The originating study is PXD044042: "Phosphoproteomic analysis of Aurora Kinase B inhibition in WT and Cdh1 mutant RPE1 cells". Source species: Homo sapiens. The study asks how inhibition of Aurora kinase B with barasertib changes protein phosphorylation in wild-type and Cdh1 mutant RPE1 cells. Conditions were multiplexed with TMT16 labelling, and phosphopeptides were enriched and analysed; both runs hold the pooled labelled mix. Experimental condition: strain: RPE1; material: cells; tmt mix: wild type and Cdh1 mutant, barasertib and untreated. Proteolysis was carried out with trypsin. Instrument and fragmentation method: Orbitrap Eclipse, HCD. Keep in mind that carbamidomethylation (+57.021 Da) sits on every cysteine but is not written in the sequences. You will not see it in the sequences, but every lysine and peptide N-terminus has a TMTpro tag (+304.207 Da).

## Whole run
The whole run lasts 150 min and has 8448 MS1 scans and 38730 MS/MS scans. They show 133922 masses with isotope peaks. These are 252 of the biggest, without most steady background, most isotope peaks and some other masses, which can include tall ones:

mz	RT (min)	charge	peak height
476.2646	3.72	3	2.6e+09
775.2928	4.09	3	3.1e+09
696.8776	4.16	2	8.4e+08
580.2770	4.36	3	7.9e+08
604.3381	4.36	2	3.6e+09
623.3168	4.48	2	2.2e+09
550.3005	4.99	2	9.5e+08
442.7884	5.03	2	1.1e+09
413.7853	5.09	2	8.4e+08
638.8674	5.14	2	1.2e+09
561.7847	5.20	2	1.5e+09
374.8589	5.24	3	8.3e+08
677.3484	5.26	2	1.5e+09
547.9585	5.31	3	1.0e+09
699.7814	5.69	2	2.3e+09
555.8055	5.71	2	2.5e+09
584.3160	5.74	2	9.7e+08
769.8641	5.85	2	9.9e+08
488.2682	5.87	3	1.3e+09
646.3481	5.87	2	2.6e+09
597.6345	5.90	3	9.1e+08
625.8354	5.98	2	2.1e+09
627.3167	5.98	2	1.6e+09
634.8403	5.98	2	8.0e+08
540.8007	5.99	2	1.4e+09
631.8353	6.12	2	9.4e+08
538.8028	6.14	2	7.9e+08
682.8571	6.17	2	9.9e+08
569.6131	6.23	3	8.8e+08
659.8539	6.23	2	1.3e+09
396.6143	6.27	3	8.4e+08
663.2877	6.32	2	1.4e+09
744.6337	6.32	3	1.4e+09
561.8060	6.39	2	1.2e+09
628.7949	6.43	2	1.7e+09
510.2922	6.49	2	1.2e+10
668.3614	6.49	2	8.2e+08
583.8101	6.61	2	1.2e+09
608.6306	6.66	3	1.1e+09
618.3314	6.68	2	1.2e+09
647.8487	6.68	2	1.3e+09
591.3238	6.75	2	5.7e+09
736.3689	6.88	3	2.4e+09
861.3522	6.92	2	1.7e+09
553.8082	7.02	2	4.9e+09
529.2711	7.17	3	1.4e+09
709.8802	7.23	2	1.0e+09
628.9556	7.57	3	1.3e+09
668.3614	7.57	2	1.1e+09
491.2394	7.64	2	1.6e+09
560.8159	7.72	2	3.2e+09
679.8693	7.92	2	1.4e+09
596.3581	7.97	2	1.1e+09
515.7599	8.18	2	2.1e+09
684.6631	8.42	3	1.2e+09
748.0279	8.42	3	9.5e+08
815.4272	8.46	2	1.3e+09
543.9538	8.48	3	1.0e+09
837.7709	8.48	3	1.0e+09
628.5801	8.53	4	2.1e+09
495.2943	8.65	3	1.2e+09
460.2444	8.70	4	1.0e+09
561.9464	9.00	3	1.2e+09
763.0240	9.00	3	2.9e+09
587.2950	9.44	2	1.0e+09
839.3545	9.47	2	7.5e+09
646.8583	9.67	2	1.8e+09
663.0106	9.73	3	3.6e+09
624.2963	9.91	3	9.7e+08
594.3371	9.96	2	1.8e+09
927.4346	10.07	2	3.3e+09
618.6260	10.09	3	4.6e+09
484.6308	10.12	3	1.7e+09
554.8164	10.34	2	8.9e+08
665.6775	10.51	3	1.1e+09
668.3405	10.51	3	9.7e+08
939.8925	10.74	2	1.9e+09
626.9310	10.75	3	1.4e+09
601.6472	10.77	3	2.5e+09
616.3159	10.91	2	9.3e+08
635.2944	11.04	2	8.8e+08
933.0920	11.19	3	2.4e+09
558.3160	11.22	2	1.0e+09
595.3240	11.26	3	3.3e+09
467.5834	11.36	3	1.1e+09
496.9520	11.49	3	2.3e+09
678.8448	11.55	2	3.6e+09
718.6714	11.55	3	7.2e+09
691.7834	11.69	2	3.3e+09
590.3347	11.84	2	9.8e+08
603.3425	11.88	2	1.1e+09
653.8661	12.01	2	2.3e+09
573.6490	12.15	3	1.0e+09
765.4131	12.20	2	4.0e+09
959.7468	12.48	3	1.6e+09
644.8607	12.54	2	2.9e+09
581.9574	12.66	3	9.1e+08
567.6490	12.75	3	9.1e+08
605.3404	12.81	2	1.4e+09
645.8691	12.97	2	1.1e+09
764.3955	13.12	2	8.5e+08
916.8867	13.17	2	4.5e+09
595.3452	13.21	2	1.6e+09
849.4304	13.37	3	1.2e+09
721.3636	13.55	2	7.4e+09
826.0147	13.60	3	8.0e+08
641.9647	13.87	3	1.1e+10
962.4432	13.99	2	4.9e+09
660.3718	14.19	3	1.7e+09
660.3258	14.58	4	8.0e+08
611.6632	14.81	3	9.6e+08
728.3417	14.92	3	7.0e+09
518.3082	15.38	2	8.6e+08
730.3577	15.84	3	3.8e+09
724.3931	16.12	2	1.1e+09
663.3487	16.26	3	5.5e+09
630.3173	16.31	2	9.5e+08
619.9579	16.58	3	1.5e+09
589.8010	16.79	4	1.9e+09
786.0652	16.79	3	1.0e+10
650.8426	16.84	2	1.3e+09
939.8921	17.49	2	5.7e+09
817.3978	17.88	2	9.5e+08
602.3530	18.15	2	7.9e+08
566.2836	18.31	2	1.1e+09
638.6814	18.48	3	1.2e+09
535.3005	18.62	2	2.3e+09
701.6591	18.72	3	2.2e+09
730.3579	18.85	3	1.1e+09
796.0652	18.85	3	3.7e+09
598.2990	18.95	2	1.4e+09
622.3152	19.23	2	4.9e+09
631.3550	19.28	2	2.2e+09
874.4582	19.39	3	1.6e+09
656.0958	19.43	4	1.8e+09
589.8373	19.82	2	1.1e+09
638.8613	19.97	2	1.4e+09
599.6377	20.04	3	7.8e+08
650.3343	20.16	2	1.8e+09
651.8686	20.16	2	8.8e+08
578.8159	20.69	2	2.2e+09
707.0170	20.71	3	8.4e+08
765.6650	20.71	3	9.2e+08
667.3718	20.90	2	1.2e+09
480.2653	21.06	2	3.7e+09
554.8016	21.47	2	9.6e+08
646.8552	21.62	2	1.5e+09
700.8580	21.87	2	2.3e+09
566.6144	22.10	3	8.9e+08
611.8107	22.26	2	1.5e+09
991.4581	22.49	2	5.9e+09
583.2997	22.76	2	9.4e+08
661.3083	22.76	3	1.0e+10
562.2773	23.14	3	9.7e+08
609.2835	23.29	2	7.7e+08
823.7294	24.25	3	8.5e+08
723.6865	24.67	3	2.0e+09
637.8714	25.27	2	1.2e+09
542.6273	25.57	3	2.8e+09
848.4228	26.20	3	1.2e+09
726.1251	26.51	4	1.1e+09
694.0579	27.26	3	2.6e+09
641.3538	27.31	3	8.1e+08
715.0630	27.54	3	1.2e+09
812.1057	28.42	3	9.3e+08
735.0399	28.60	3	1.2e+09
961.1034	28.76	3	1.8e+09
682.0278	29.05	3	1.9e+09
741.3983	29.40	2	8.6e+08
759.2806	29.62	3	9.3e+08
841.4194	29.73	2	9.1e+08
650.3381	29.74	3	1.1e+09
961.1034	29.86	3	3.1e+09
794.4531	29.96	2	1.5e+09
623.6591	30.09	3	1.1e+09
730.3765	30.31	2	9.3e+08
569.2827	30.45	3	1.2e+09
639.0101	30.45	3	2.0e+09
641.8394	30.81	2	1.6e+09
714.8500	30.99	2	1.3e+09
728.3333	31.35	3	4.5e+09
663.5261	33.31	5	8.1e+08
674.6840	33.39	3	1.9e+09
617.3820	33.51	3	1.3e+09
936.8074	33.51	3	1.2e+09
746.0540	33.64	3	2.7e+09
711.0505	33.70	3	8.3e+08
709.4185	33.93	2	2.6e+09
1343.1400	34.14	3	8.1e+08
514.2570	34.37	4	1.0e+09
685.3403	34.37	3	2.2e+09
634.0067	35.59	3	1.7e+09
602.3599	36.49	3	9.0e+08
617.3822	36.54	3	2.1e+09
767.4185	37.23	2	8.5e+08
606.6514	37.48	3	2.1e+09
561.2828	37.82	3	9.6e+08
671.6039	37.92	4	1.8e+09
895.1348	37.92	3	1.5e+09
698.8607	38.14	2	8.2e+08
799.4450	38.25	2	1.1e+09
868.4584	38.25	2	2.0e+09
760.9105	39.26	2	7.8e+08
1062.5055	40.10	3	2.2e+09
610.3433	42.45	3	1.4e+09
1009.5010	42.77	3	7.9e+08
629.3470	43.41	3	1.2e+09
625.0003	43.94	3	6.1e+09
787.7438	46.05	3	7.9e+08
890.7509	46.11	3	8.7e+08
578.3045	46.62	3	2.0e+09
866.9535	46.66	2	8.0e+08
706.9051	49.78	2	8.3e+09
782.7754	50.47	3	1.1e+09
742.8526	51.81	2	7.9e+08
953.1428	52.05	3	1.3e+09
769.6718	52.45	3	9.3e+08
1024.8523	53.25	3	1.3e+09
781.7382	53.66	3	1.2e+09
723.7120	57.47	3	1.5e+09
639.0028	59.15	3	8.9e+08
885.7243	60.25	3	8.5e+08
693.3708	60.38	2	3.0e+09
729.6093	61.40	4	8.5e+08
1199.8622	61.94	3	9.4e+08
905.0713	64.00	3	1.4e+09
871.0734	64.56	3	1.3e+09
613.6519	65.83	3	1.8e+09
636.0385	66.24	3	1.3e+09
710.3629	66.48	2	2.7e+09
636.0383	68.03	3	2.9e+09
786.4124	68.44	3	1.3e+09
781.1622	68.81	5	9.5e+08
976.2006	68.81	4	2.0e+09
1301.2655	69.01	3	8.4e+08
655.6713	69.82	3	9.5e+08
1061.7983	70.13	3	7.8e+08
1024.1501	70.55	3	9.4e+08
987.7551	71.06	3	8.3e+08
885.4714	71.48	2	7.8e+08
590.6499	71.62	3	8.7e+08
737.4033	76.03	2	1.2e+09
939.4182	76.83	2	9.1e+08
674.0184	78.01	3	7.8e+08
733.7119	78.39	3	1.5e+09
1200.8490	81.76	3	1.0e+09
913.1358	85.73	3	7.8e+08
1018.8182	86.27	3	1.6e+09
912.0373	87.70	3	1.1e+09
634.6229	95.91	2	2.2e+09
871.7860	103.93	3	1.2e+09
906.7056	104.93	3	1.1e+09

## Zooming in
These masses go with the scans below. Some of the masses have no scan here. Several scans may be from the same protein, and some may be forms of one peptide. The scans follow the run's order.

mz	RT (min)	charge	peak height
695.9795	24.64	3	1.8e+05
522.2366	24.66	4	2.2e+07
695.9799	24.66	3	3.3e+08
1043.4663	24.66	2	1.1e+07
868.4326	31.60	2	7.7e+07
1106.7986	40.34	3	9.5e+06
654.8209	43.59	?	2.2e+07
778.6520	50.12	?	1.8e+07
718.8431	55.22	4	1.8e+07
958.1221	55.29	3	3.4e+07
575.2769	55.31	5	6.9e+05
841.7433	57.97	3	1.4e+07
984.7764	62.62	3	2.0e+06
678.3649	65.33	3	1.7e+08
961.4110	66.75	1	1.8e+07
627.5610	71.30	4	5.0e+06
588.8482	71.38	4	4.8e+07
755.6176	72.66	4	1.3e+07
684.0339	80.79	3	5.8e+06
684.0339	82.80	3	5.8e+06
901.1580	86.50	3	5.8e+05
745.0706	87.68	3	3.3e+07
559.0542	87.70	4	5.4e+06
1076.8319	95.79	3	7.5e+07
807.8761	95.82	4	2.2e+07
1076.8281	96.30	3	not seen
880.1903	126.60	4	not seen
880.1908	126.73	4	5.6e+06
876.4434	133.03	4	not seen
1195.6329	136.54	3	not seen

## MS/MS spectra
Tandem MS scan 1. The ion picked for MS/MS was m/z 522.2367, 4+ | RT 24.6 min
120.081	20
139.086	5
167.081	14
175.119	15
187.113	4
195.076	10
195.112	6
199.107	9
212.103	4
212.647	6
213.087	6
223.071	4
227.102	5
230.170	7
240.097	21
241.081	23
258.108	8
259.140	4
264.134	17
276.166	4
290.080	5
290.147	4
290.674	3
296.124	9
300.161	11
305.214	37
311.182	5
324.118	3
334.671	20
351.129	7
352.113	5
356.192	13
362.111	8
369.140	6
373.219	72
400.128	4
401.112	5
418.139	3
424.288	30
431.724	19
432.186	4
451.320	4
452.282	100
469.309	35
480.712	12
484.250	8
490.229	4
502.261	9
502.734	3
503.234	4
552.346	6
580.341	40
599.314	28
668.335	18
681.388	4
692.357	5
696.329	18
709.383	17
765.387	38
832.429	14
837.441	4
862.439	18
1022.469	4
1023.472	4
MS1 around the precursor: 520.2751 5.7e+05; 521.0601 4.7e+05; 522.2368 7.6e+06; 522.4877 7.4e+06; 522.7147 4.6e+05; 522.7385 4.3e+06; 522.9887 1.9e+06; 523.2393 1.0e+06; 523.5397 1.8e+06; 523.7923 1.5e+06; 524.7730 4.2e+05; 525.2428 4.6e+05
Assignments:
m/z 120.081: immonium F
m/z 175.119: y1+
m/z 187.113: y3++
m/z 195.112: int PP
m/z 199.107: int PT
m/z 227.102: int PE
m/z 240.097: int QE-H2O
m/z 258.108: int QE
m/z 259.140: y2-NH3+
m/z 276.166: y2+
m/z 290.080: int EC
m/z 300.161: y5++
m/z 305.214: intact tag
m/z 334.671: y6-H3PO4++
m/z 356.192: y3-NH3+
m/z 362.111: int PPS(+79.97)
m/z 373.219: y3+
m/z 400.128: int QEC-H2O
m/z 418.139: int QEC
m/z 424.288: a1+
m/z 431.724: y8-H3PO4++
m/z 432.186: y7++
m/z 452.282: b1+
m/z 480.712: y8++
m/z 484.250: y4-H2O+
m/z 502.261: y4+
m/z 552.346: a2+
m/z 580.341: b2+
m/z 599.314: y5+
m/z 668.335: y6-H3PO4+
m/z 681.388: a3+
m/z 692.357: b3-NH3+
m/z 709.383: b3+
m/z 765.387: y7-H3PO4+
m/z 837.441: b4+
m/z 862.439: y8-H3PO4+
m/z 1022.469: y9-H3PO4+
m/z 1023.472: y9-H3PO4+ isotope
What it could be: {"FQEQECPPS(+79.97)PEPTR": "secure"}

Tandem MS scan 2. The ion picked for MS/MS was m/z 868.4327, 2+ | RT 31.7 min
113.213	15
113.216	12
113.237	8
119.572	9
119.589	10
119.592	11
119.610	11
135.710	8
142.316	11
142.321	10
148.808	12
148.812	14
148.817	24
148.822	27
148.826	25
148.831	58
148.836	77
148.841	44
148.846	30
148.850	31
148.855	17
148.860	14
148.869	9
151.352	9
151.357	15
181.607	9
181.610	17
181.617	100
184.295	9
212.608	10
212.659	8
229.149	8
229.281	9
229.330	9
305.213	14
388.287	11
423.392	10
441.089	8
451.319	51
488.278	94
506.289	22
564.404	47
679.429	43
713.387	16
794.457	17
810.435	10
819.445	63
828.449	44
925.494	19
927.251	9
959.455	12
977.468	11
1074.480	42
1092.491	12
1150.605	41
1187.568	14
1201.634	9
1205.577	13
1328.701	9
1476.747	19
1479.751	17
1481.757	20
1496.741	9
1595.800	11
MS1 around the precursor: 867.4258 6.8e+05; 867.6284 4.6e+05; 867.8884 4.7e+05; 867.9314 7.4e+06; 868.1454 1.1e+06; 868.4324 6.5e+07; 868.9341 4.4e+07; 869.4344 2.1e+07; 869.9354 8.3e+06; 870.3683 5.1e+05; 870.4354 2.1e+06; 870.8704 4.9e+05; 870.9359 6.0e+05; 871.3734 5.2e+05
Assignments:
m/z 305.213: intact tag
m/z 451.319: y1+
m/z 488.278: b3-H3PO4+
m/z 564.404: y2+
m/z 679.429: y3+
m/z 713.387: b5-H3PO4+
m/z 794.457: y4+
m/z 819.445: precursor-H3PO4++
m/z 925.494: y5+
m/z 959.455: b7-H3PO4+
m/z 1074.480: b8-H3PO4+
m/z 1150.605: y7+
m/z 1187.568: b9-H3PO4+
What it could be: {"GGS(+79.97)PQMDDIK": "secure"}

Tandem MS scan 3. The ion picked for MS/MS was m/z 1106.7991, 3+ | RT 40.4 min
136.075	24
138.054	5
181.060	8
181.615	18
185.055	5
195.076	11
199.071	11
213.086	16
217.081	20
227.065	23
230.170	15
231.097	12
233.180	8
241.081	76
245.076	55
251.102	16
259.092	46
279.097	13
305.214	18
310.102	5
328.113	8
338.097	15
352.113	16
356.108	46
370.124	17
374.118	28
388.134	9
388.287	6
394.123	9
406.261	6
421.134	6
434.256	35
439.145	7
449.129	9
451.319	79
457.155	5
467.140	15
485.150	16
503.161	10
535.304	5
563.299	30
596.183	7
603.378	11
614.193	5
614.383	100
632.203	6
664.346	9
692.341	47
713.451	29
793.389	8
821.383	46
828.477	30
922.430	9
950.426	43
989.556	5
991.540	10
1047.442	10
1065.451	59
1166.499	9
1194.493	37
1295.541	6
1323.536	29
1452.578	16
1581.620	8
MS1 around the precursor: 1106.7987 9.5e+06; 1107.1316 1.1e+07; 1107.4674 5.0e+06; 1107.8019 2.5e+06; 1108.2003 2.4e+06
Assignments: none
What it could be: unassigned

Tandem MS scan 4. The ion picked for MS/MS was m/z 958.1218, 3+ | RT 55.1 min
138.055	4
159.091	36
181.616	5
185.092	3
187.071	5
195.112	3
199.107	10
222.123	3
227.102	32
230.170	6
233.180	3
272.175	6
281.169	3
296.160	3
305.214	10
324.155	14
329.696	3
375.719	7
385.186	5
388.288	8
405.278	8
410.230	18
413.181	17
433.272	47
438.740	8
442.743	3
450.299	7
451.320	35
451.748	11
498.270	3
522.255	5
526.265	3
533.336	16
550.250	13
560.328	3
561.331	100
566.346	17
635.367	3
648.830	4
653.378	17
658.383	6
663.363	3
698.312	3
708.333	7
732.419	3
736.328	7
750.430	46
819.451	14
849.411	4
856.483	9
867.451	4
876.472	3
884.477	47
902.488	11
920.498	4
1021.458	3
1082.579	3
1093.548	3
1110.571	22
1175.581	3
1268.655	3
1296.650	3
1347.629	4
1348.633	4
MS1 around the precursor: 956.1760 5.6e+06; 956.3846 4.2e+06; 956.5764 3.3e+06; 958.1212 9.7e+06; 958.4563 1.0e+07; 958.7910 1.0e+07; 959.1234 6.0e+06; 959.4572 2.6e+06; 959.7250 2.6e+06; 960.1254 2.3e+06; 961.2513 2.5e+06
Assignments:
m/z 159.091: immonium W
m/z 185.092: int PS
m/z 187.071: int GE
m/z 195.112: int PP
m/z 199.107: int PE-CO
m/z 227.102: int PE
m/z 305.214: intact tag
m/z 324.155: int PPE
m/z 375.719: y4++
m/z 405.278: a1+
m/z 410.230: y5-H3PO4++
m/z 413.181: int PEW
m/z 433.272: b1+
m/z 451.320: y1+
m/z 526.265: int PEWI
m/z 533.336: a2+
m/z 550.250: int PPEPE
m/z 561.331: b2+
m/z 566.346: y2+
m/z 635.367: y3-H2O+
m/z 653.378: y3+
m/z 658.383: b3+
m/z 698.312: int PEWIGD
m/z 732.419: y4-H2O+
m/z 736.328: int PPEPEW
m/z 750.430: y4+
m/z 819.451: y5-H3PO4+
m/z 856.483: a5+
m/z 867.451: b5-NH3+
m/z 884.477: b5+
m/z 920.498: y6-H3PO4+
m/z 1082.579: a7+
m/z 1093.548: b7-NH3+
m/z 1110.571: b7+
m/z 1268.655: a8+
m/z 1296.650: b8+
What it could be: {"QQPPEPEWIGDGESTS(+79.97)PSDK": "secure"}

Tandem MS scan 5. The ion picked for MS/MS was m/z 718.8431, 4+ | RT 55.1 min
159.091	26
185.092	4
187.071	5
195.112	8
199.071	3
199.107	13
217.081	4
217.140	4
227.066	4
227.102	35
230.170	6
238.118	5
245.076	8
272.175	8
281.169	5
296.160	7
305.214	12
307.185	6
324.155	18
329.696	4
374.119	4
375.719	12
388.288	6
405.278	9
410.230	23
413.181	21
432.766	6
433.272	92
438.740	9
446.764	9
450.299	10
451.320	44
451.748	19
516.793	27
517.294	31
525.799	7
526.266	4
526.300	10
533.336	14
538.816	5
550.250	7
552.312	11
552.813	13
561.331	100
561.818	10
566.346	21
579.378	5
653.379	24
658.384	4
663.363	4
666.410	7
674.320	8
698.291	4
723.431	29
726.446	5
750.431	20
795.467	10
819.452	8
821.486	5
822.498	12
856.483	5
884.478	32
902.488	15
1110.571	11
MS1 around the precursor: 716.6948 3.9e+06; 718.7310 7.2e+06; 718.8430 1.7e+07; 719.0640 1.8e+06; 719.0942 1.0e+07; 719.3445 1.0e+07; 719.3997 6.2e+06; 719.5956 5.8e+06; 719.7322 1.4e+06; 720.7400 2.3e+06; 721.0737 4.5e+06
Same neutral mass as scan 4, at another charge and at about the same time. Shared peaks include that scan's b3+, b5+, b7+, y1+, y2+, y3+, y4+ and y4++.
Assignments:
m/z 159.091: immonium W
m/z 185.092: int PS
m/z 187.071: int GE
m/z 195.112: int PP
m/z 199.071: int ES-H2O
m/z 199.107: int PE-CO
m/z 217.081: int ES
m/z 227.102: int PE
m/z 305.214: intact tag
m/z 324.155: int PPE
m/z 375.719: y4++
m/z 405.278: a1+
m/z 410.230: y5-H3PO4++
m/z 413.181: int PEW
m/z 433.272: b1+
m/z 451.320: y1+
m/z 526.266: int PEWI
m/z 533.336: a2+
m/z 550.250: int PPEPE
m/z 561.331: b2+
m/z 566.346: y2+
m/z 653.379: y3+
m/z 658.384: b3+
m/z 750.431: y4+
m/z 819.452: y5-H3PO4+
m/z 856.483: a5+
m/z 884.478: b5+
m/z 1110.571: b7+
What it could be: {"QQPPEPEWIGDGESTS(+79.97)PSDK": "secure"}

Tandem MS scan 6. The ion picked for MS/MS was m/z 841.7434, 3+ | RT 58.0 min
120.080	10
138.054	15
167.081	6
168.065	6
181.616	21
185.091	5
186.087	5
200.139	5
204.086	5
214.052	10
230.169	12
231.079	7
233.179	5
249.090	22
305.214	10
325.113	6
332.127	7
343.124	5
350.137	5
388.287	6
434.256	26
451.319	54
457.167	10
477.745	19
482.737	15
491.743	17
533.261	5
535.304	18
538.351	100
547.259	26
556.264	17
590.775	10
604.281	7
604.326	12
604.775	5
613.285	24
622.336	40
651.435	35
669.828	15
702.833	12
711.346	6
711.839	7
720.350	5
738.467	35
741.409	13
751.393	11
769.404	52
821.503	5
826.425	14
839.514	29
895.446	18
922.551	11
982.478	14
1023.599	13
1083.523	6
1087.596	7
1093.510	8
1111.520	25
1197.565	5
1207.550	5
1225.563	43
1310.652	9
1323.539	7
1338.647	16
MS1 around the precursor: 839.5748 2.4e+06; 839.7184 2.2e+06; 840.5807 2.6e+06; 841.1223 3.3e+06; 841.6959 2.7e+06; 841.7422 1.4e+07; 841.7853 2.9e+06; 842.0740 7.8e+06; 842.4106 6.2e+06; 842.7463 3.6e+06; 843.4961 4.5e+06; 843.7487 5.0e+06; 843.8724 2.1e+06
Assignments:
m/z 120.080: immonium F
m/z 231.079: int TM(+15.99)-H2O
m/z 249.090: int TM(+15.99)
m/z 305.214: intact tag
m/z 332.127: int TM(+15.99)T-H2O
m/z 350.137: int TM(+15.99)T
m/z 434.256: b1+
m/z 451.319: y1+
m/z 535.304: b2+
m/z 538.351: y2+
m/z 604.326: b3-H2O+
m/z 622.336: b3+
m/z 651.435: y3+
m/z 738.467: y4+
m/z 741.409: a4+
m/z 751.393: b4-H2O+
m/z 769.404: b4+
m/z 821.503: y5-H2O+
m/z 826.425: b5+
m/z 839.514: y5+
m/z 895.446: b6-H3PO4+
m/z 922.551: y6-CH4SO+
m/z 982.478: b7-H3PO4+
m/z 1023.599: y7-CH4SO+
m/z 1087.596: y7+
m/z 1111.520: b8-H3PO4+
m/z 1225.563: b9-H3PO4+
m/z 1323.539: b9+
m/z 1338.647: b10-H3PO4+
What it could be: {"ETSFGS(+79.97)SENITM(+15.99)TSLSK": "uncertain", "ETSFGSS(+79.97)ENITM(+15.99)TSLSK": "outside chance"}
Localization is not certain.

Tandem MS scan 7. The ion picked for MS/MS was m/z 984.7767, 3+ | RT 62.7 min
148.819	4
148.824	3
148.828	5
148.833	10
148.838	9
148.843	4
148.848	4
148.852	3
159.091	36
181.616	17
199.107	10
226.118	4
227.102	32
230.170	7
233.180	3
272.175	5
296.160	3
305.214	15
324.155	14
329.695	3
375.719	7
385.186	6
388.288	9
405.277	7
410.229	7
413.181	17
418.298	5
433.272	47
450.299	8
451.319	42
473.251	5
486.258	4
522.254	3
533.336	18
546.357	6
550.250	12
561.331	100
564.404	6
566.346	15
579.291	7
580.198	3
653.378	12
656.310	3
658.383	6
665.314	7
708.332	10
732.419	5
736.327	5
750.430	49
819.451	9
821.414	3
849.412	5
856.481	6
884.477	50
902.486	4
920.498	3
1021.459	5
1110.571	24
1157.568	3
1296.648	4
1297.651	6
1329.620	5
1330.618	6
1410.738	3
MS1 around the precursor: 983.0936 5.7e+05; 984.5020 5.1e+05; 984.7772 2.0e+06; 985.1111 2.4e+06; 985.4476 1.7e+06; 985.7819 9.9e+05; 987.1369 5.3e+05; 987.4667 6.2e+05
Relative to scan 4, the neutral mass is about 79.96 Da heavier. The peaks in common include scan 4's b5+, b7+, b8+, y1+, y2+, y3+, y4+ and y4++.
Assignments:
m/z 159.091: immonium W
m/z 199.107: int PE-CO
m/z 226.118: int QP
m/z 227.102: int PE
m/z 305.214: intact tag
m/z 324.155: int PPE
m/z 375.719: y4++
m/z 405.277: a1+
m/z 410.229: y5-H3PO4++
m/z 413.181: int PEW
m/z 433.272: b1+
m/z 451.319: y1+
m/z 533.336: a2+
m/z 550.250: int PPEPE
m/z 561.331: b2+
m/z 566.346: y2+
m/z 653.378: y3+
m/z 658.383: b3+
m/z 732.419: y4-H2O+
m/z 736.327: int PPEPEW
m/z 750.430: y4+
m/z 819.451: y5-H3PO4+
m/z 856.481: a5+
m/z 884.477: b5+
m/z 920.498: y6-H3PO4+
m/z 1110.571: b7+
m/z 1296.648: b8+
m/z 1297.651: b8+ isotope
What it could be: {"QQPPEPEWIGDGES(+79.97)TS(+79.97)PSDK": "probable"}

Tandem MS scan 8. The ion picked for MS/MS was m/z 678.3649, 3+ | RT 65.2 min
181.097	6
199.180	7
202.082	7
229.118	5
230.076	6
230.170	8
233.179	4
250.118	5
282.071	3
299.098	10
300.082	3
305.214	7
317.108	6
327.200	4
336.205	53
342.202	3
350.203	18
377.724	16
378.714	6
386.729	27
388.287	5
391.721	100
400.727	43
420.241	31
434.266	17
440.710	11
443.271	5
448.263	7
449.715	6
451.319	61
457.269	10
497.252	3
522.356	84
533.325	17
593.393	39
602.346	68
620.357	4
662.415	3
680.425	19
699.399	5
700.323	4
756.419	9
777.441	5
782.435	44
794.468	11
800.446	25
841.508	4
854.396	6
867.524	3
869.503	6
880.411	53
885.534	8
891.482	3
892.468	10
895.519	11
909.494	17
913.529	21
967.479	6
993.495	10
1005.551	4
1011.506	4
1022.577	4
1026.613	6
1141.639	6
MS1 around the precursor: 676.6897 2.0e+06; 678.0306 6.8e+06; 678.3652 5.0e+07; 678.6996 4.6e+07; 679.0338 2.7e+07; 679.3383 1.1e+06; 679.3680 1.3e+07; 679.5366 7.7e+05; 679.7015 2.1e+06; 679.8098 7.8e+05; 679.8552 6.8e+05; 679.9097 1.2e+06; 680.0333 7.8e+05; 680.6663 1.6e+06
Assignments:
m/z 202.082: int NS
m/z 229.118: int ID
m/z 230.076: int DN
m/z 299.098: int DNS-H2O
m/z 305.214: intact tag
m/z 317.108: int DNS
m/z 342.202: int LID
m/z 420.241: b1+
m/z 451.319: y1+
m/z 522.356: y2+
m/z 533.325: b2+
m/z 593.393: y3+
m/z 602.346: b3-H3PO4+
m/z 662.415: y4-H2O+
m/z 680.425: y4+
m/z 699.399: b4-H3PO4+
m/z 700.323: b3+
m/z 777.441: y5-NH3+
m/z 794.468: y5+
m/z 800.446: b5-H3PO4+
m/z 880.411: b5-H2O+
m/z 891.482: y6-H2O+
m/z 892.468: y6-NH3+
m/z 909.494: y6+
m/z 913.529: b6-H3PO4+
m/z 993.495: b6-H2O+
m/z 1005.551: y7-NH3+
m/z 1011.506: b6+
m/z 1022.577: y7+
m/z 1026.613: b7-H3PO4+
m/z 1141.639: b8-H3PO4+
What it could be: {"DLS(+79.97)PTLIDNSAAK": "secure"}

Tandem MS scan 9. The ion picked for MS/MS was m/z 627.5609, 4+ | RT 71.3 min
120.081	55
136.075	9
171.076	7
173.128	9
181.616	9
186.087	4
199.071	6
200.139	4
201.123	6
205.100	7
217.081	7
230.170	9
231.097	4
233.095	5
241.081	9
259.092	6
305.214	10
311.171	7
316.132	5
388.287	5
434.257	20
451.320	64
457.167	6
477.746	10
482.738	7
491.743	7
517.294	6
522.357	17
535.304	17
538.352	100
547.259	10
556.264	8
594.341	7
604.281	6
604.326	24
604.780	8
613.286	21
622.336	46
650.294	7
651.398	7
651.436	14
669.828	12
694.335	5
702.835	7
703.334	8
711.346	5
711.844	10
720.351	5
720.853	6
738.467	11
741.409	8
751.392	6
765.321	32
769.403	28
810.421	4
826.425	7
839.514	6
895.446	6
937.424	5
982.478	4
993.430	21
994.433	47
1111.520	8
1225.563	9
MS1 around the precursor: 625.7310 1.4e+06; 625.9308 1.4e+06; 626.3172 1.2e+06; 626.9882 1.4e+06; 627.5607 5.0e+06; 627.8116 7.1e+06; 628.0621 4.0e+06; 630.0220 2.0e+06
Assignments:
m/z 120.081: immonium F
m/z 173.128: int SL-CO
m/z 199.071: int SE-H2O
m/z 201.123: int SL
m/z 205.100: int TM-CO
m/z 217.081: int SE
m/z 233.095: int TM
m/z 305.214: intact tag
m/z 434.257: b1+
m/z 451.320: y1+
m/z 517.294: b2-H2O+
m/z 535.304: b2+
m/z 538.352: y2+
m/z 594.341: a3+
m/z 604.326: b3-H2O+
m/z 622.336: b3+
m/z 651.436: y3+
m/z 738.467: y4+
m/z 741.409: a4+
m/z 751.392: b4-H2O+
m/z 769.403: b4+
m/z 826.425: b5+
m/z 839.514: y5+
m/z 895.446: b6-H3PO4+
m/z 982.478: b7-H3PO4+
m/z 993.430: b6+
m/z 1111.520: b8-H3PO4+
m/z 1225.563: b9-H3PO4+
What it could be: {"ETSFGS(+79.97)SENITMTSLSK": "favoured", "ETSFGSS(+79.97)ENITMTSLSK": "outside chance"}
Localization is not certain.

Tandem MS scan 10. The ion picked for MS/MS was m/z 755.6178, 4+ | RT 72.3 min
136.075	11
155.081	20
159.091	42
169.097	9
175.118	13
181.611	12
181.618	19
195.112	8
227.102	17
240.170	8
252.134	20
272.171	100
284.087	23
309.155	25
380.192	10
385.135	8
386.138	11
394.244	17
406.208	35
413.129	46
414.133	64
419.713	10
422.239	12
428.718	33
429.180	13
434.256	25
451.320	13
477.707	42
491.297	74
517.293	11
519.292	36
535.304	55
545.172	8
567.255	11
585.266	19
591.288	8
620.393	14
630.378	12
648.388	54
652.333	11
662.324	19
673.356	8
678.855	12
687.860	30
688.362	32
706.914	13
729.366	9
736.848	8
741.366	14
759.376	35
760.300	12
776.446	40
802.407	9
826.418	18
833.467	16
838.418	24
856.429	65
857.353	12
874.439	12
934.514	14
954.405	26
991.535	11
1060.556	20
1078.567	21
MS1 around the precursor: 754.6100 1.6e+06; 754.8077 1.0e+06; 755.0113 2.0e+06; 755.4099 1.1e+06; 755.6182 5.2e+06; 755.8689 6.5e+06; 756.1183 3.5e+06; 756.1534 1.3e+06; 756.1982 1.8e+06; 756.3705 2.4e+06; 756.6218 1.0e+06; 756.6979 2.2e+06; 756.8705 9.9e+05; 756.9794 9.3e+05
Assignments:
m/z 136.075: immonium Y
m/z 155.081: int GP
m/z 159.091: immonium W
m/z 169.097: int PA
m/z 175.118: y1+
m/z 195.112: int PP
m/z 227.102: int PE
m/z 252.134: int PPG
m/z 272.171: y2+
m/z 309.155: int PGPG
m/z 380.192: y7-H3PO4++
m/z 406.208: int PPGPG
m/z 422.239: int PGPGI
m/z 428.718: y8-H3PO4++
m/z 429.180: y7++
m/z 434.256: b1+
m/z 477.707: y8++
m/z 517.293: b2-H2O+
m/z 519.292: int PPGPGI
m/z 535.304: b2+
m/z 591.288: y5-H3PO4+
m/z 620.393: a3+
m/z 630.378: b3-H2O+
m/z 648.388: b3+
m/z 662.324: y6-H3PO4+
m/z 687.860: y14-H3PO4++
m/z 688.362: y14-H3PO4++ isotope
m/z 736.848: y14++
m/z 759.376: y7-H3PO4+
m/z 760.300: y6+
m/z 776.446: b4+
m/z 833.467: b5+
m/z 856.429: y8-H3PO4+
m/z 857.353: y7+
m/z 934.514: b6+
m/z 954.405: y8+
m/z 991.535: b7+
m/z 1060.556: b8-H2O+
m/z 1078.567: b8+
What it could be: {"ETIQGTGSWGPEPPGPGIPPAYSS(+79.97)PR": "favoured", "ETIQGTGSWGPEPPGPGIPPAYS(+79.97)SPR": "outside chance"}
Localization is not certain.

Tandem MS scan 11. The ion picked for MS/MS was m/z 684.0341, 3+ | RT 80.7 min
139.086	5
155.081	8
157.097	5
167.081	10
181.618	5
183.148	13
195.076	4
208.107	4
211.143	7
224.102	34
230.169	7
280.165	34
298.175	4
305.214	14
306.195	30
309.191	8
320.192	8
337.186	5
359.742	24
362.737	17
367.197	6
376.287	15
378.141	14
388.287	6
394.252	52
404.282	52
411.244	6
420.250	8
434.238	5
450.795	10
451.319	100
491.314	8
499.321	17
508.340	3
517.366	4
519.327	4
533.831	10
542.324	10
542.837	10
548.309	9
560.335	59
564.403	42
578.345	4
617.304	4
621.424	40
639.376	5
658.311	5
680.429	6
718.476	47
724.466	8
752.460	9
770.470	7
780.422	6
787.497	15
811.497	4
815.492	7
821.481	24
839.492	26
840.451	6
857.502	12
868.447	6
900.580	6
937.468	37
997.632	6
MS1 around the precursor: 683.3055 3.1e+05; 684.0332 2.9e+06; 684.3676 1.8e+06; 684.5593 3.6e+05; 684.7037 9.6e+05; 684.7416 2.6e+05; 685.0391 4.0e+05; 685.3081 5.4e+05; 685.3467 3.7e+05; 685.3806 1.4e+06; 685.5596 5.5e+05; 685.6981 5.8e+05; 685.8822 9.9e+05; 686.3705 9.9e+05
Assignments:
m/z 155.081: int PG
m/z 183.148: int PL-CO
m/z 211.143: int PL
m/z 280.165: int PLS-H2O
m/z 298.175: int PLS
m/z 305.214: intact tag
m/z 359.742: y4++
m/z 376.287: a1+
m/z 378.141: int S(+79.97)PL
m/z 394.252: y5-H3PO4++
m/z 404.282: b1+
m/z 434.238: y5-H2O++
m/z 450.795: y6-H3PO4++
m/z 451.319: y1+
m/z 491.314: b2+
m/z 499.321: y7-H3PO4++
m/z 542.837: y8-H3PO4++
m/z 548.309: y7++
m/z 560.335: b3-H3PO4+
m/z 564.403: y2+
m/z 621.424: y3+
m/z 658.311: b3+
m/z 718.476: y4+
m/z 770.470: b5-H3PO4+
m/z 787.497: y5-H3PO4+
m/z 840.451: a5+
m/z 857.502: b6-H3PO4+
m/z 868.447: b5+
m/z 900.580: y6-H3PO4+
m/z 937.468: b6-H2O+
m/z 997.632: y7-H3PO4+
What it could be: {"VSS(+79.97)PLSPLS(+79.97)PGIK": "secure"}

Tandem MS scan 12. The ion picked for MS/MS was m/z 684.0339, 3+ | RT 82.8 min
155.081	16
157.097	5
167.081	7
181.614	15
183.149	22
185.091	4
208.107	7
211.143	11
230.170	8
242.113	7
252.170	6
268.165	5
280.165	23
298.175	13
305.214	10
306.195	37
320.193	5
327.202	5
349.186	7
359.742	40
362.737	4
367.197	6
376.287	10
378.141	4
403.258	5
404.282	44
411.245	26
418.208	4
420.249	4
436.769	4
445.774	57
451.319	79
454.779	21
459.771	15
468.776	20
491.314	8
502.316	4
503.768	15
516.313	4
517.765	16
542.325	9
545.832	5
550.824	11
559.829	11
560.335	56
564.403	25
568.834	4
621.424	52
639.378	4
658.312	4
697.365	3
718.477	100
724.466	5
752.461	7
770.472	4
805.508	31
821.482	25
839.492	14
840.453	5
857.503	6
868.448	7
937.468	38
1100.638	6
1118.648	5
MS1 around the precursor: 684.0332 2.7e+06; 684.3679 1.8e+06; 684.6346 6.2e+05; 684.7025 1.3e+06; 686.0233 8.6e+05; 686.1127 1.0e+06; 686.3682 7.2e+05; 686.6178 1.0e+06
Same precursor as scan 11, but 2 min later. A modification may sit on another residue here, which would move the fragments between the two sites. Shared peaks include scan 11's b2+, b3+, b5+, y1+, y2+, y3+, y4+ and y4++.
Assignments:
m/z 155.081: int PG
m/z 157.097: int SP-CO
m/z 167.081: int SP-H2O
m/z 183.149: int PL-CO
m/z 185.091: int SP
m/z 211.143: int PL
m/z 242.113: int SPG
m/z 268.165: int PGI
m/z 280.165: int PLS-H2O
m/z 298.175: int PLS
m/z 305.214: intact tag
m/z 359.742: y4++
m/z 376.287: a1+
m/z 378.141: int S(+79.97)PL
m/z 403.258: y5++
m/z 404.282: b1+
m/z 451.319: y1+
m/z 491.314: b2+
m/z 560.335: b3-H3PO4+
m/z 564.403: y2+
m/z 621.424: y3+
m/z 658.312: b3+
m/z 718.477: y4+
m/z 770.472: b5-H3PO4+
m/z 805.508: y5+
m/z 840.453: a5+
m/z 868.448: b5+
m/z 937.468: b6-H3PO4+
What it could be: {"VSS(+79.97)PLS(+79.97)PLSPGIK": "secure"}

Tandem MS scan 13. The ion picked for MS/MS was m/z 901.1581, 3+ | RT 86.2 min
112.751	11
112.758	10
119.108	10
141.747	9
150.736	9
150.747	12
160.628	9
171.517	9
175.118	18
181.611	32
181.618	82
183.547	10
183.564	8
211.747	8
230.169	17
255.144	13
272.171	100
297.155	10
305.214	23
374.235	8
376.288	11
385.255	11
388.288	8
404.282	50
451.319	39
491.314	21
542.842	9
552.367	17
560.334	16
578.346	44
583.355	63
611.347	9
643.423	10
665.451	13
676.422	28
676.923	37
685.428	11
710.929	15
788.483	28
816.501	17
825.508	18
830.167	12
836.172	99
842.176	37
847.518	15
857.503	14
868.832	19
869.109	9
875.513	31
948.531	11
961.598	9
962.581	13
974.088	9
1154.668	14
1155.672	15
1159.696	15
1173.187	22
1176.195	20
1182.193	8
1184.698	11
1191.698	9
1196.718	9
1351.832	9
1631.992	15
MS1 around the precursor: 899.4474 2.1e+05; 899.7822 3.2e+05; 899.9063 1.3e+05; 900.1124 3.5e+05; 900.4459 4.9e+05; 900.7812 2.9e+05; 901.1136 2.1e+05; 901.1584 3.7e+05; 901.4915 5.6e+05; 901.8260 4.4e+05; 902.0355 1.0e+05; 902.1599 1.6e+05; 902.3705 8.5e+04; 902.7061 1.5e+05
Assignments:
m/z 175.118: y1+
m/z 255.144: y2-NH3+
m/z 272.171: y2+
m/z 305.214: intact tag
m/z 376.288: a1+
m/z 385.255: y3+
m/z 404.282: b1+
m/z 491.314: b2+
m/z 542.842: y7-H3PO4++
m/z 560.334: b3-H2O+
m/z 578.346: b3+
m/z 583.355: y5+
m/z 676.422: y10-H3PO4++
m/z 676.923: y10-H3PO4++ isotope
m/z 788.483: b5+
m/z 847.518: a6+
m/z 857.503: b6-H2O+
m/z 875.513: b6+
m/z 1154.668: b9-H3PO4+
m/z 1155.672: b9-H3PO4+ isotope
m/z 1351.832: y10-H3PO4+
What it could be: {"VSSPLSPLS(+79.97)PGIKS(+79.97)PTIPR": "probable"}

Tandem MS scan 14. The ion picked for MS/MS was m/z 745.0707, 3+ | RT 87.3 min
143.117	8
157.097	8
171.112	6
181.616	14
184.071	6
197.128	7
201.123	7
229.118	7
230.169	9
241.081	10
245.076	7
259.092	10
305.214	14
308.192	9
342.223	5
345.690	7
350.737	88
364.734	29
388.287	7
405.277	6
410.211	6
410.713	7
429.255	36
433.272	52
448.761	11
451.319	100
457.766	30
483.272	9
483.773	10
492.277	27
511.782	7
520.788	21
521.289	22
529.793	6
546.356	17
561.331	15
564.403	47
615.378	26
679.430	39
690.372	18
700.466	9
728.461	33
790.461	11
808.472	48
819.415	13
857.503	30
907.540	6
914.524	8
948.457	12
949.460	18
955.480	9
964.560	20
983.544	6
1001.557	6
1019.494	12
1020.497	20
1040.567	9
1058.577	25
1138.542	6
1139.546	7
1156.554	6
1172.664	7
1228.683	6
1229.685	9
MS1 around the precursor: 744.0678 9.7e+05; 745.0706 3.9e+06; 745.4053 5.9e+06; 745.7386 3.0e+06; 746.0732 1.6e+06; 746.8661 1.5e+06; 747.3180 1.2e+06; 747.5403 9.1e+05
Assignments:
m/z 143.117: int GL-CO
m/z 157.097: int GV
m/z 171.112: int GL
m/z 201.123: int VE-CO
m/z 229.118: int VE
m/z 245.076: int ED
m/z 305.214: intact tag
m/z 405.277: a1+
m/z 433.272: b1+
m/z 451.319: y1+
m/z 546.356: b2+
m/z 564.403: y2+
m/z 615.378: b3-H3PO4+
m/z 679.430: y3+
m/z 728.461: b4-H3PO4+
m/z 790.461: y4-H2O+
m/z 808.472: y4+
m/z 857.503: b5-H3PO4+
m/z 907.540: y5+
m/z 914.524: b6-H3PO4+
m/z 955.480: b5+
m/z 964.560: y6+
m/z 1001.557: b7-H3PO4+
m/z 1058.577: b8-H3PO4+
m/z 1138.542: b8-H2O+
m/z 1139.546: b8-H2O+ isotope
m/z 1156.554: b8+
m/z 1228.683: b10-H3PO4+
m/z 1229.685: b10-H3PO4+ isotope
What it could be: {"QLS(+79.97)LEGSGLGVEDLK": "secure"}

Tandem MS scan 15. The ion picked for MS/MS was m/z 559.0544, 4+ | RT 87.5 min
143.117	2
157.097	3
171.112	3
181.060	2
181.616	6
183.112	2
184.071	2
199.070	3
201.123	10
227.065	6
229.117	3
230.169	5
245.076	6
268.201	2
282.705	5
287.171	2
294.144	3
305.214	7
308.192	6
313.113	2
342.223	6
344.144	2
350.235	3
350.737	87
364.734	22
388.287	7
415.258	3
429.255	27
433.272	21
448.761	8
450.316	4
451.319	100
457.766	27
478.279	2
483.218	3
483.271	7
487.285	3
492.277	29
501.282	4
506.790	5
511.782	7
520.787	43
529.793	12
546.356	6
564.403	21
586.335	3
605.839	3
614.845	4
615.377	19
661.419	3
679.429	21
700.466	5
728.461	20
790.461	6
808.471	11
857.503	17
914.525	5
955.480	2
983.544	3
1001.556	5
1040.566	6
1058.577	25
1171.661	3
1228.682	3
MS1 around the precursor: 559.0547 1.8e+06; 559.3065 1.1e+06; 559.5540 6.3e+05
The same neutral mass as scan 14, in a different charge state and at about the same time. The peaks in common include that scan's b1+, b2+, b5+, y1+, y2+, y3+ and y4+.
Assignments:
m/z 143.117: int GL-CO
m/z 157.097: int GV
m/z 171.112: int GL
m/z 201.123: int VE-CO
m/z 227.065: int ED-H2O
m/z 229.117: int VE
m/z 245.076: int ED
m/z 282.705: y2++
m/z 305.214: intact tag
m/z 344.144: int VED
m/z 433.272: b1+
m/z 451.319: y1+
m/z 546.356: b2+
m/z 564.403: y2+
m/z 615.377: b3-H3PO4+
m/z 661.419: y3-H2O+
m/z 679.429: y3+
m/z 728.461: b4-H3PO4+
m/z 790.461: y4-H2O+
m/z 808.471: y4+
m/z 857.503: b5-H3PO4+
m/z 914.525: b6-H3PO4+
m/z 955.480: b5+
m/z 1001.556: b7-H3PO4+
m/z 1058.577: b8-H3PO4+
m/z 1171.661: b9-H3PO4+
m/z 1228.682: b10-H3PO4+
What it could be: {"QLS(+79.97)LEGSGLGVEDLK": "secure"}

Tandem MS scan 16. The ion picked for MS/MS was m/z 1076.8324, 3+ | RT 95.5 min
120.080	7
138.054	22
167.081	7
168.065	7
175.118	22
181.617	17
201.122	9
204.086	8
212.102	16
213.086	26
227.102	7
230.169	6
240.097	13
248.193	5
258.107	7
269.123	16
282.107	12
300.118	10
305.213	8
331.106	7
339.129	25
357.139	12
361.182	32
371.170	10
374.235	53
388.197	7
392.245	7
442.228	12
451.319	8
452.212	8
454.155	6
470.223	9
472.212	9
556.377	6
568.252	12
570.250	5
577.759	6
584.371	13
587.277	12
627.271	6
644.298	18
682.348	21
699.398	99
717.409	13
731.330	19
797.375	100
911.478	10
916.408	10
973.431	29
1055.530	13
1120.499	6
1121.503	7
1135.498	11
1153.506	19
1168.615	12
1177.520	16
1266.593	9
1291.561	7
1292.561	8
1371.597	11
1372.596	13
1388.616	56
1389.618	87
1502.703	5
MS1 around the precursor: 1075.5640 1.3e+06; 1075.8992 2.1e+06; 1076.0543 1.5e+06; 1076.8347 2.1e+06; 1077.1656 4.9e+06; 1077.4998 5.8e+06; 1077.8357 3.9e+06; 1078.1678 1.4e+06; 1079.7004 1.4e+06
Assignments:
m/z 120.080: immonium F
m/z 175.118: y1+
m/z 201.122: int LS
m/z 212.102: int PN
m/z 213.086: int DP
m/z 227.102: int PE
m/z 269.123: int PNG
m/z 282.107: int PDS-H2O
m/z 300.118: int PDS
m/z 305.213: intact tag
m/z 357.139: int PDSG
m/z 361.182: y3+
m/z 470.223: int PDSGL
m/z 472.212: b1+
m/z 570.250: y5-NH3+
m/z 584.371: b3-H3PO4+
m/z 587.277: y5+
m/z 627.271: y6-NH3+
m/z 644.298: y6+
m/z 682.348: b3+
m/z 699.398: b4-H3PO4+
m/z 731.330: y7+
m/z 797.375: b4+
m/z 911.478: b6-H3PO4+
m/z 916.408: y9+
m/z 973.431: y10+
m/z 1055.530: b8-H3PO4+
m/z 1120.499: y11+
m/z 1121.503: y11+ isotope
m/z 1135.498: b8-H2O+
m/z 1153.506: b8+
m/z 1168.615: b9-H3PO4+
m/z 1177.520: y12+
m/z 1266.593: b9+
m/z 1291.561: y13+
m/z 1292.561: y13+ isotope
m/z 1371.597: y14-NH3+
m/z 1372.596: y14-NH3+ isotope
m/z 1388.616: y14+
m/z 1389.618: y14+ isotope
What it could be: {"S(+79.97)PLDPDSGLLSCTLPNGFGGQSGPEGER": "secure"}

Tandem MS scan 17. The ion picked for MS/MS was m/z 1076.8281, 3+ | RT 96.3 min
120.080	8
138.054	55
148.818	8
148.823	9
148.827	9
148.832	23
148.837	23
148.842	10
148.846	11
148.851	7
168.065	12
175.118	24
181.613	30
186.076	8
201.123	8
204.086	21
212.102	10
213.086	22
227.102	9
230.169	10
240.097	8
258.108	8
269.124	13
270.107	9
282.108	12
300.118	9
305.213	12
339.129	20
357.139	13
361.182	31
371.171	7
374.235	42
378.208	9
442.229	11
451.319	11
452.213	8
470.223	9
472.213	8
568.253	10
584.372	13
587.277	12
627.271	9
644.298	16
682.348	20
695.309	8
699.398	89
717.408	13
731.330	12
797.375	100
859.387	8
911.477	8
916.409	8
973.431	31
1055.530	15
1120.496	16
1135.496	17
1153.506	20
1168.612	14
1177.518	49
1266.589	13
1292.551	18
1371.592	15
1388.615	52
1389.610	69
Same precursor as scan 16. The peaks in common include that scan's y5+, y6+, y7+, y9+, y10+, y11+, y12+ and y14+.
Assignments:
m/z 120.080: immonium F
m/z 175.118: y1+
m/z 201.123: int LS
m/z 212.102: int PN
m/z 213.086: int DP
m/z 227.102: int PE
m/z 269.124: int PNG
m/z 282.108: int PDS-H2O
m/z 300.118: int PDS
m/z 305.213: intact tag
m/z 357.139: int PDSG
m/z 361.182: y3+
m/z 470.223: int PDSGL
m/z 472.213: b1+
m/z 584.372: b3-H3PO4+
m/z 587.277: y5+
m/z 627.271: y6-NH3+
m/z 644.298: y6+
m/z 682.348: b3+
m/z 699.398: b4-H3PO4+
m/z 731.330: y7+
m/z 797.375: b4+
m/z 859.387: y8+
m/z 911.477: b6-H3PO4+
m/z 916.409: y9+
m/z 973.431: y10+
m/z 1055.530: b8-H3PO4+
m/z 1120.496: y11+
m/z 1135.496: b8-H2O+
m/z 1153.506: b8+
m/z 1168.612: b9-H3PO4+
m/z 1177.518: y12+
m/z 1266.589: b9+
m/z 1371.592: y14-NH3+
m/z 1388.615: y14+
m/z 1389.610: y14+ isotope
What it could be: {"S(+79.97)PLDPDSGLLSCTLPNGFGGQSGPEGER": "secure"}

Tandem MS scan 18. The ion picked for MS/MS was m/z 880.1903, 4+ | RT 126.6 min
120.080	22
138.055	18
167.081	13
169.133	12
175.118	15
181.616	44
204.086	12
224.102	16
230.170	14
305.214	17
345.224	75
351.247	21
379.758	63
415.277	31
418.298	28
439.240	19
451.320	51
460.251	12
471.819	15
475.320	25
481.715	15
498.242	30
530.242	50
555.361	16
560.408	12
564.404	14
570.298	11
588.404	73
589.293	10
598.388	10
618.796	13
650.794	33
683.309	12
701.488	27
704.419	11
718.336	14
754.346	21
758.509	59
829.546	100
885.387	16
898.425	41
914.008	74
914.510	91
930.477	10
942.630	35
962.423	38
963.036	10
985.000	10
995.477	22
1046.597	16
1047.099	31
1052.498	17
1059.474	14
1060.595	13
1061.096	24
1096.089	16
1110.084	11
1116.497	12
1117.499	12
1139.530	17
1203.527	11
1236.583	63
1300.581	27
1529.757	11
Assignments:
m/z 175.118: y1+
m/z 305.214: intact tag
m/z 345.224: y3+
m/z 418.298: b1+
m/z 460.251: y4+
m/z 475.320: b2+
m/z 481.715: y8++
m/z 498.242: y9-CH4SO++
m/z 530.242: y9++
m/z 560.408: a3+
m/z 588.404: b3+
m/z 589.293: y5+
m/z 618.796: y12-CH4SO++
m/z 650.794: y12++
m/z 701.488: b4+
m/z 718.336: y6+
m/z 758.509: b5+
m/z 829.546: b6+
m/z 898.425: y8-CH4SO+
m/z 914.008: b16-H3PO4++
m/z 914.510: b16-H3PO4++ isotope
m/z 942.630: b7+
m/z 962.423: y8+
m/z 995.477: y9-CH4SO+
m/z 1052.498: y10-CH4SO+
m/z 1059.474: y9+
m/z 1060.595: b19-H3PO4++
m/z 1061.096: b19-H3PO4++ isotope
m/z 1116.497: y10+
m/z 1117.499: y10+ isotope
m/z 1139.530: y11-CH4SO+
m/z 1203.527: y11+
m/z 1236.583: y12-CH4SO+
m/z 1300.581: y12+
m/z 1529.757: b27++
What it could be: {"LGLLGALMAEDGVRGS(+79.97)PPVPSGPPM(+15.99)EEDGLR": "secure"}

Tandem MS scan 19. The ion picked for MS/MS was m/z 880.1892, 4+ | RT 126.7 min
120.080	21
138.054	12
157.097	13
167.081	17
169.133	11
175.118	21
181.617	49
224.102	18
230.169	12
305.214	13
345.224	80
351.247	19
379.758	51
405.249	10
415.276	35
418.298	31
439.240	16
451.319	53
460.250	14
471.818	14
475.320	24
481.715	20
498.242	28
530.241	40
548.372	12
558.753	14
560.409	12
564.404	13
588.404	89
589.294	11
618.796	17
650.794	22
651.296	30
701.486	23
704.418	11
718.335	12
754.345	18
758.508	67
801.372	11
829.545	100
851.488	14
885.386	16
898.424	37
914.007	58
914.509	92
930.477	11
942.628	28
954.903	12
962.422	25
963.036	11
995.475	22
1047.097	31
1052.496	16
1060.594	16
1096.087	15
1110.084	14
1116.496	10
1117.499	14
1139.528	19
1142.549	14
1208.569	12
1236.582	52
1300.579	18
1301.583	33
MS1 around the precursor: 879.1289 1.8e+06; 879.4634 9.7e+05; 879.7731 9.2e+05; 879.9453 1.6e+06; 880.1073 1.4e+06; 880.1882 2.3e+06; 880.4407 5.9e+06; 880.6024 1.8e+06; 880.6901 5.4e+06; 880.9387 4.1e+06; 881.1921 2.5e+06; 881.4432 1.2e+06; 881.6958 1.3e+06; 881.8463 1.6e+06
Same precursor as scan 18 and at about the same time. Recurring here: that scan's y5+, y6+, y8+, y8++, y9++, y10+, y12+ and y12++.
Assignments:
m/z 157.097: int GV
m/z 175.118: y1+
m/z 305.214: intact tag
m/z 345.224: y3+
m/z 418.298: b1+
m/z 460.250: y4+
m/z 475.320: b2+
m/z 481.715: y8++
m/z 498.242: y9-CH4SO++
m/z 530.241: y9++
m/z 558.753: y10++
m/z 560.409: a3+
m/z 588.404: b3+
m/z 589.294: y5+
m/z 618.796: y12-CH4SO++
m/z 650.794: y12++
m/z 651.296: y12++ isotope
m/z 701.486: b4+
m/z 718.335: y6+
m/z 758.508: b5+
m/z 801.372: y7-CH4SO+
m/z 829.545: b6+
m/z 898.424: y8-CH4SO+
m/z 914.007: b16-H3PO4++
m/z 914.509: b16-H3PO4++ isotope
m/z 942.628: b7+
m/z 962.422: y8+
m/z 995.475: y9-CH4SO+
m/z 1052.496: y10-CH4SO+
m/z 1060.594: b19-H3PO4++
m/z 1116.496: y10+
m/z 1139.528: y11-CH4SO+
m/z 1236.582: y12-CH4SO+
m/z 1300.579: y12+
What it could be: {"LGLLGALMAEDGVRGS(+79.97)PPVPSGPPM(+15.99)EEDGLR": "secure"}

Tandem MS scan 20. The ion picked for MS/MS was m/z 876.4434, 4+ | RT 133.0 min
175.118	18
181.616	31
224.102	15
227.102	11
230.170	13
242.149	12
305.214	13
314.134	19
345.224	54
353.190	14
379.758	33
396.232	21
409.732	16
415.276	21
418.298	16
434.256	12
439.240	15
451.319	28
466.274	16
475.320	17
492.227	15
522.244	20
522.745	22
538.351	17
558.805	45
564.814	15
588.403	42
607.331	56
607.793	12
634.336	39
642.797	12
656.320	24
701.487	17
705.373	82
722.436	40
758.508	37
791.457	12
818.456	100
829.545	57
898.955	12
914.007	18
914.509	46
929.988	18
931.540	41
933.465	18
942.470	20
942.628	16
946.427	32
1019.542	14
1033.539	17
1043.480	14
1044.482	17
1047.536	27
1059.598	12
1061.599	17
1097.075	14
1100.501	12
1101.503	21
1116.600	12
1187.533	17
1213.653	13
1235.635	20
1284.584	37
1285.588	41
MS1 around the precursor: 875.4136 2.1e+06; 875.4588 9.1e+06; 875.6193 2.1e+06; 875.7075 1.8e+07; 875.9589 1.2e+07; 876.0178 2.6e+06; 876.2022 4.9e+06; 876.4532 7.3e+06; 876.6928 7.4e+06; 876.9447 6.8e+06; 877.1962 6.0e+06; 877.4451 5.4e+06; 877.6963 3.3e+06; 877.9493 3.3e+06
Assignments:
m/z 175.118: y1+
m/z 242.149: int LGA
m/z 305.214: intact tag
m/z 345.224: y3+
m/z 418.298: b1+
m/z 475.320: b2+
m/z 522.244: y9++
m/z 522.745: y9++ isotope
m/z 588.403: b3+
m/z 642.797: y12++
m/z 701.487: b4+
m/z 758.508: b5+
m/z 829.545: b6+
m/z 914.007: b16-H3PO4++
m/z 914.509: b16-H3PO4++ isotope
m/z 942.628: b7+
m/z 946.427: y8+
m/z 1043.480: y9+
m/z 1044.482: y9+ isotope
m/z 1100.501: y10+
m/z 1101.503: y10+ isotope
m/z 1187.533: y11+
m/z 1284.584: y12+
m/z 1285.588: y12+ isotope
What it could be: {"LGLLGALMAEDGVRGS(+79.97)PPVPSGPPMEEDGLR picked at isotope +1": "secure"}

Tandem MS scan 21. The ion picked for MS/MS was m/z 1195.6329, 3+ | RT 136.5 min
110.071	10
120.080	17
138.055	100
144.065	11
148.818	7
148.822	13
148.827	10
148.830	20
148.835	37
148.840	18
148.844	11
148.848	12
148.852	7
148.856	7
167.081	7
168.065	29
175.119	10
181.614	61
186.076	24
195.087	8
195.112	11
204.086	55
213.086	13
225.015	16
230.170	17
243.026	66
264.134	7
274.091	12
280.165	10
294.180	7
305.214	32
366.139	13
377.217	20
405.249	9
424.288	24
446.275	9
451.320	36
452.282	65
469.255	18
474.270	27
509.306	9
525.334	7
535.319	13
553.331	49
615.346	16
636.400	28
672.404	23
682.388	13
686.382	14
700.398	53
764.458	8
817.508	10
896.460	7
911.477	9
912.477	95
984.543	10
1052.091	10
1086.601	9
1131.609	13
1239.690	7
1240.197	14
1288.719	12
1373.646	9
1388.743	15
Assignments:
m/z 110.071: immonium H
m/z 120.080: immonium F
m/z 294.180: int PPV
m/z 305.214: intact tag
m/z 405.249: int PPPL
m/z 424.288: a1+
m/z 451.320: y1+
m/z 452.282: b1+
m/z 525.334: a2+
m/z 535.319: b2-H2O+
m/z 553.331: b2+
m/z 636.400: y3+
m/z 672.404: a3+
m/z 682.388: b3-H2O+
m/z 700.398: b3+
m/z 764.458: y4+
m/z 912.477: b5+
m/z 984.543: y6+
m/z 1131.609: y7+
m/z 1239.690: y21-H3PO4++
m/z 1240.197: y21-H3PO4++ isotope
m/z 1388.743: y10+
What it could be: {"FTFPDPPPLS(+79.97)PPVLGLHGVTFGYQGQK": "probable"}

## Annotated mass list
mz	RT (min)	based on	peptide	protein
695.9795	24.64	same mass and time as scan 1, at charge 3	FQEQECPPS(+79.97)PEPTR	RRAS2
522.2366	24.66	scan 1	FQEQECPPS(+79.97)PEPTR	RRAS2
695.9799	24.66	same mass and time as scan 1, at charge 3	FQEQECPPS(+79.97)PEPTR	RRAS2
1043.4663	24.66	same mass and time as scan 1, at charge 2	FQEQECPPS(+79.97)PEPTR	RRAS2
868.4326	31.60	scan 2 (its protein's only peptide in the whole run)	GGS(+79.97)PQMDDIK	EIF2B5 (rests on one peptide)
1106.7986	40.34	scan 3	unknown	-
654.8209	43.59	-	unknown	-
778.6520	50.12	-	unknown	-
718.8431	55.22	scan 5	QQPPEPEWIGDGESTS(+79.97)PSDK	ABCF1
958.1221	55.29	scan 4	QQPPEPEWIGDGESTS(+79.97)PSDK	ABCF1
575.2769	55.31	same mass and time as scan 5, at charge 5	QQPPEPEWIGDGESTS(+79.97)PSDK	ABCF1
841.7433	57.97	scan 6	ETSFGS(+79.97)SENITM(+15.99)TSLSK (site uncertain)	SYNRG
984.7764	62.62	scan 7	QQPPEPEWIGDGES(+79.97)TS(+79.97)PSDK	ABCF1
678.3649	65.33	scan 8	DLS(+79.97)PTLIDNSAAK	CTTNBP2NL
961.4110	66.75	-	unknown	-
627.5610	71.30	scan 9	ETSFGS(+79.97)SENITMTSLSK (site uncertain)	SYNRG
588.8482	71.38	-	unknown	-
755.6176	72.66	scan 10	ETIQGTGSWGPEPPGPGIPPAYSS(+79.97)PR (site uncertain)	SENP3
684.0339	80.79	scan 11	VSS(+79.97)PLSPLS(+79.97)PGIK	CTTNBP2NL
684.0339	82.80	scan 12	VSS(+79.97)PLS(+79.97)PLSPGIK	CTTNBP2NL
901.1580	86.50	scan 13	VSSPLSPLS(+79.97)PGIKS(+79.97)PTIPR	CTTNBP2NL
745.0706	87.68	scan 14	QLS(+79.97)LEGSGLGVEDLK	SYNRG
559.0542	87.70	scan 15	QLS(+79.97)LEGSGLGVEDLK	SYNRG
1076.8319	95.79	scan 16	S(+79.97)PLDPDSGLLSCTLPNGFGGQSGPEGER	SENP3
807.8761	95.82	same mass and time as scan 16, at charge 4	S(+79.97)PLDPDSGLLSCTLPNGFGGQSGPEGER	SENP3
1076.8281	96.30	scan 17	S(+79.97)PLDPDSGLLSCTLPNGFGGQSGPEGER	SENP3
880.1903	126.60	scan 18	LGLLGALMAEDGVRGS(+79.97)PPVPSGPPM(+15.99)EEDGLR	SENP3
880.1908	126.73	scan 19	LGLLGALMAEDGVRGS(+79.97)PPVPSGPPM(+15.99)EEDGLR	SENP3
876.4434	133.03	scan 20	LGLLGALMAEDGVRGS(+79.97)PPVPSGPPMEEDGLR picked at isotope +1	SENP3
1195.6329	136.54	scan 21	FTFPDPPPLS(+79.97)PPVLGLHGVTFGYQGQK	ABCF1

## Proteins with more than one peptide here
- Scans 4, 5, 7 and 21: 2 peptides of ATP-binding cassette sub-family F member 1 (ABCF1, Q8NE71). These scans cover residues 7-26 and 612-638 of its 845 residues.
- Scans 6, 9, 14 and 15: 2 peptides of Synergin gamma (SYNRG, Q9UMZ2). These scans cover residues 750-764 and 930-946 of its 1314 residues.
- Scans 8, 11, 12 and 13: 3 peptides of CTTNBP2 N-terminal-like protein (CTTNBP2NL, Q9P2B4). These scans cover residues 486-498 and 555-573 of its 639 residues.
- Scans 10, 16, 17, 18, 19 and 20: 3 peptides of Sentrin-specific protease 3 (SENP3, Q9H4L4). These scans cover residues 3-28, 197-227 and 232-259 of its 574 residues.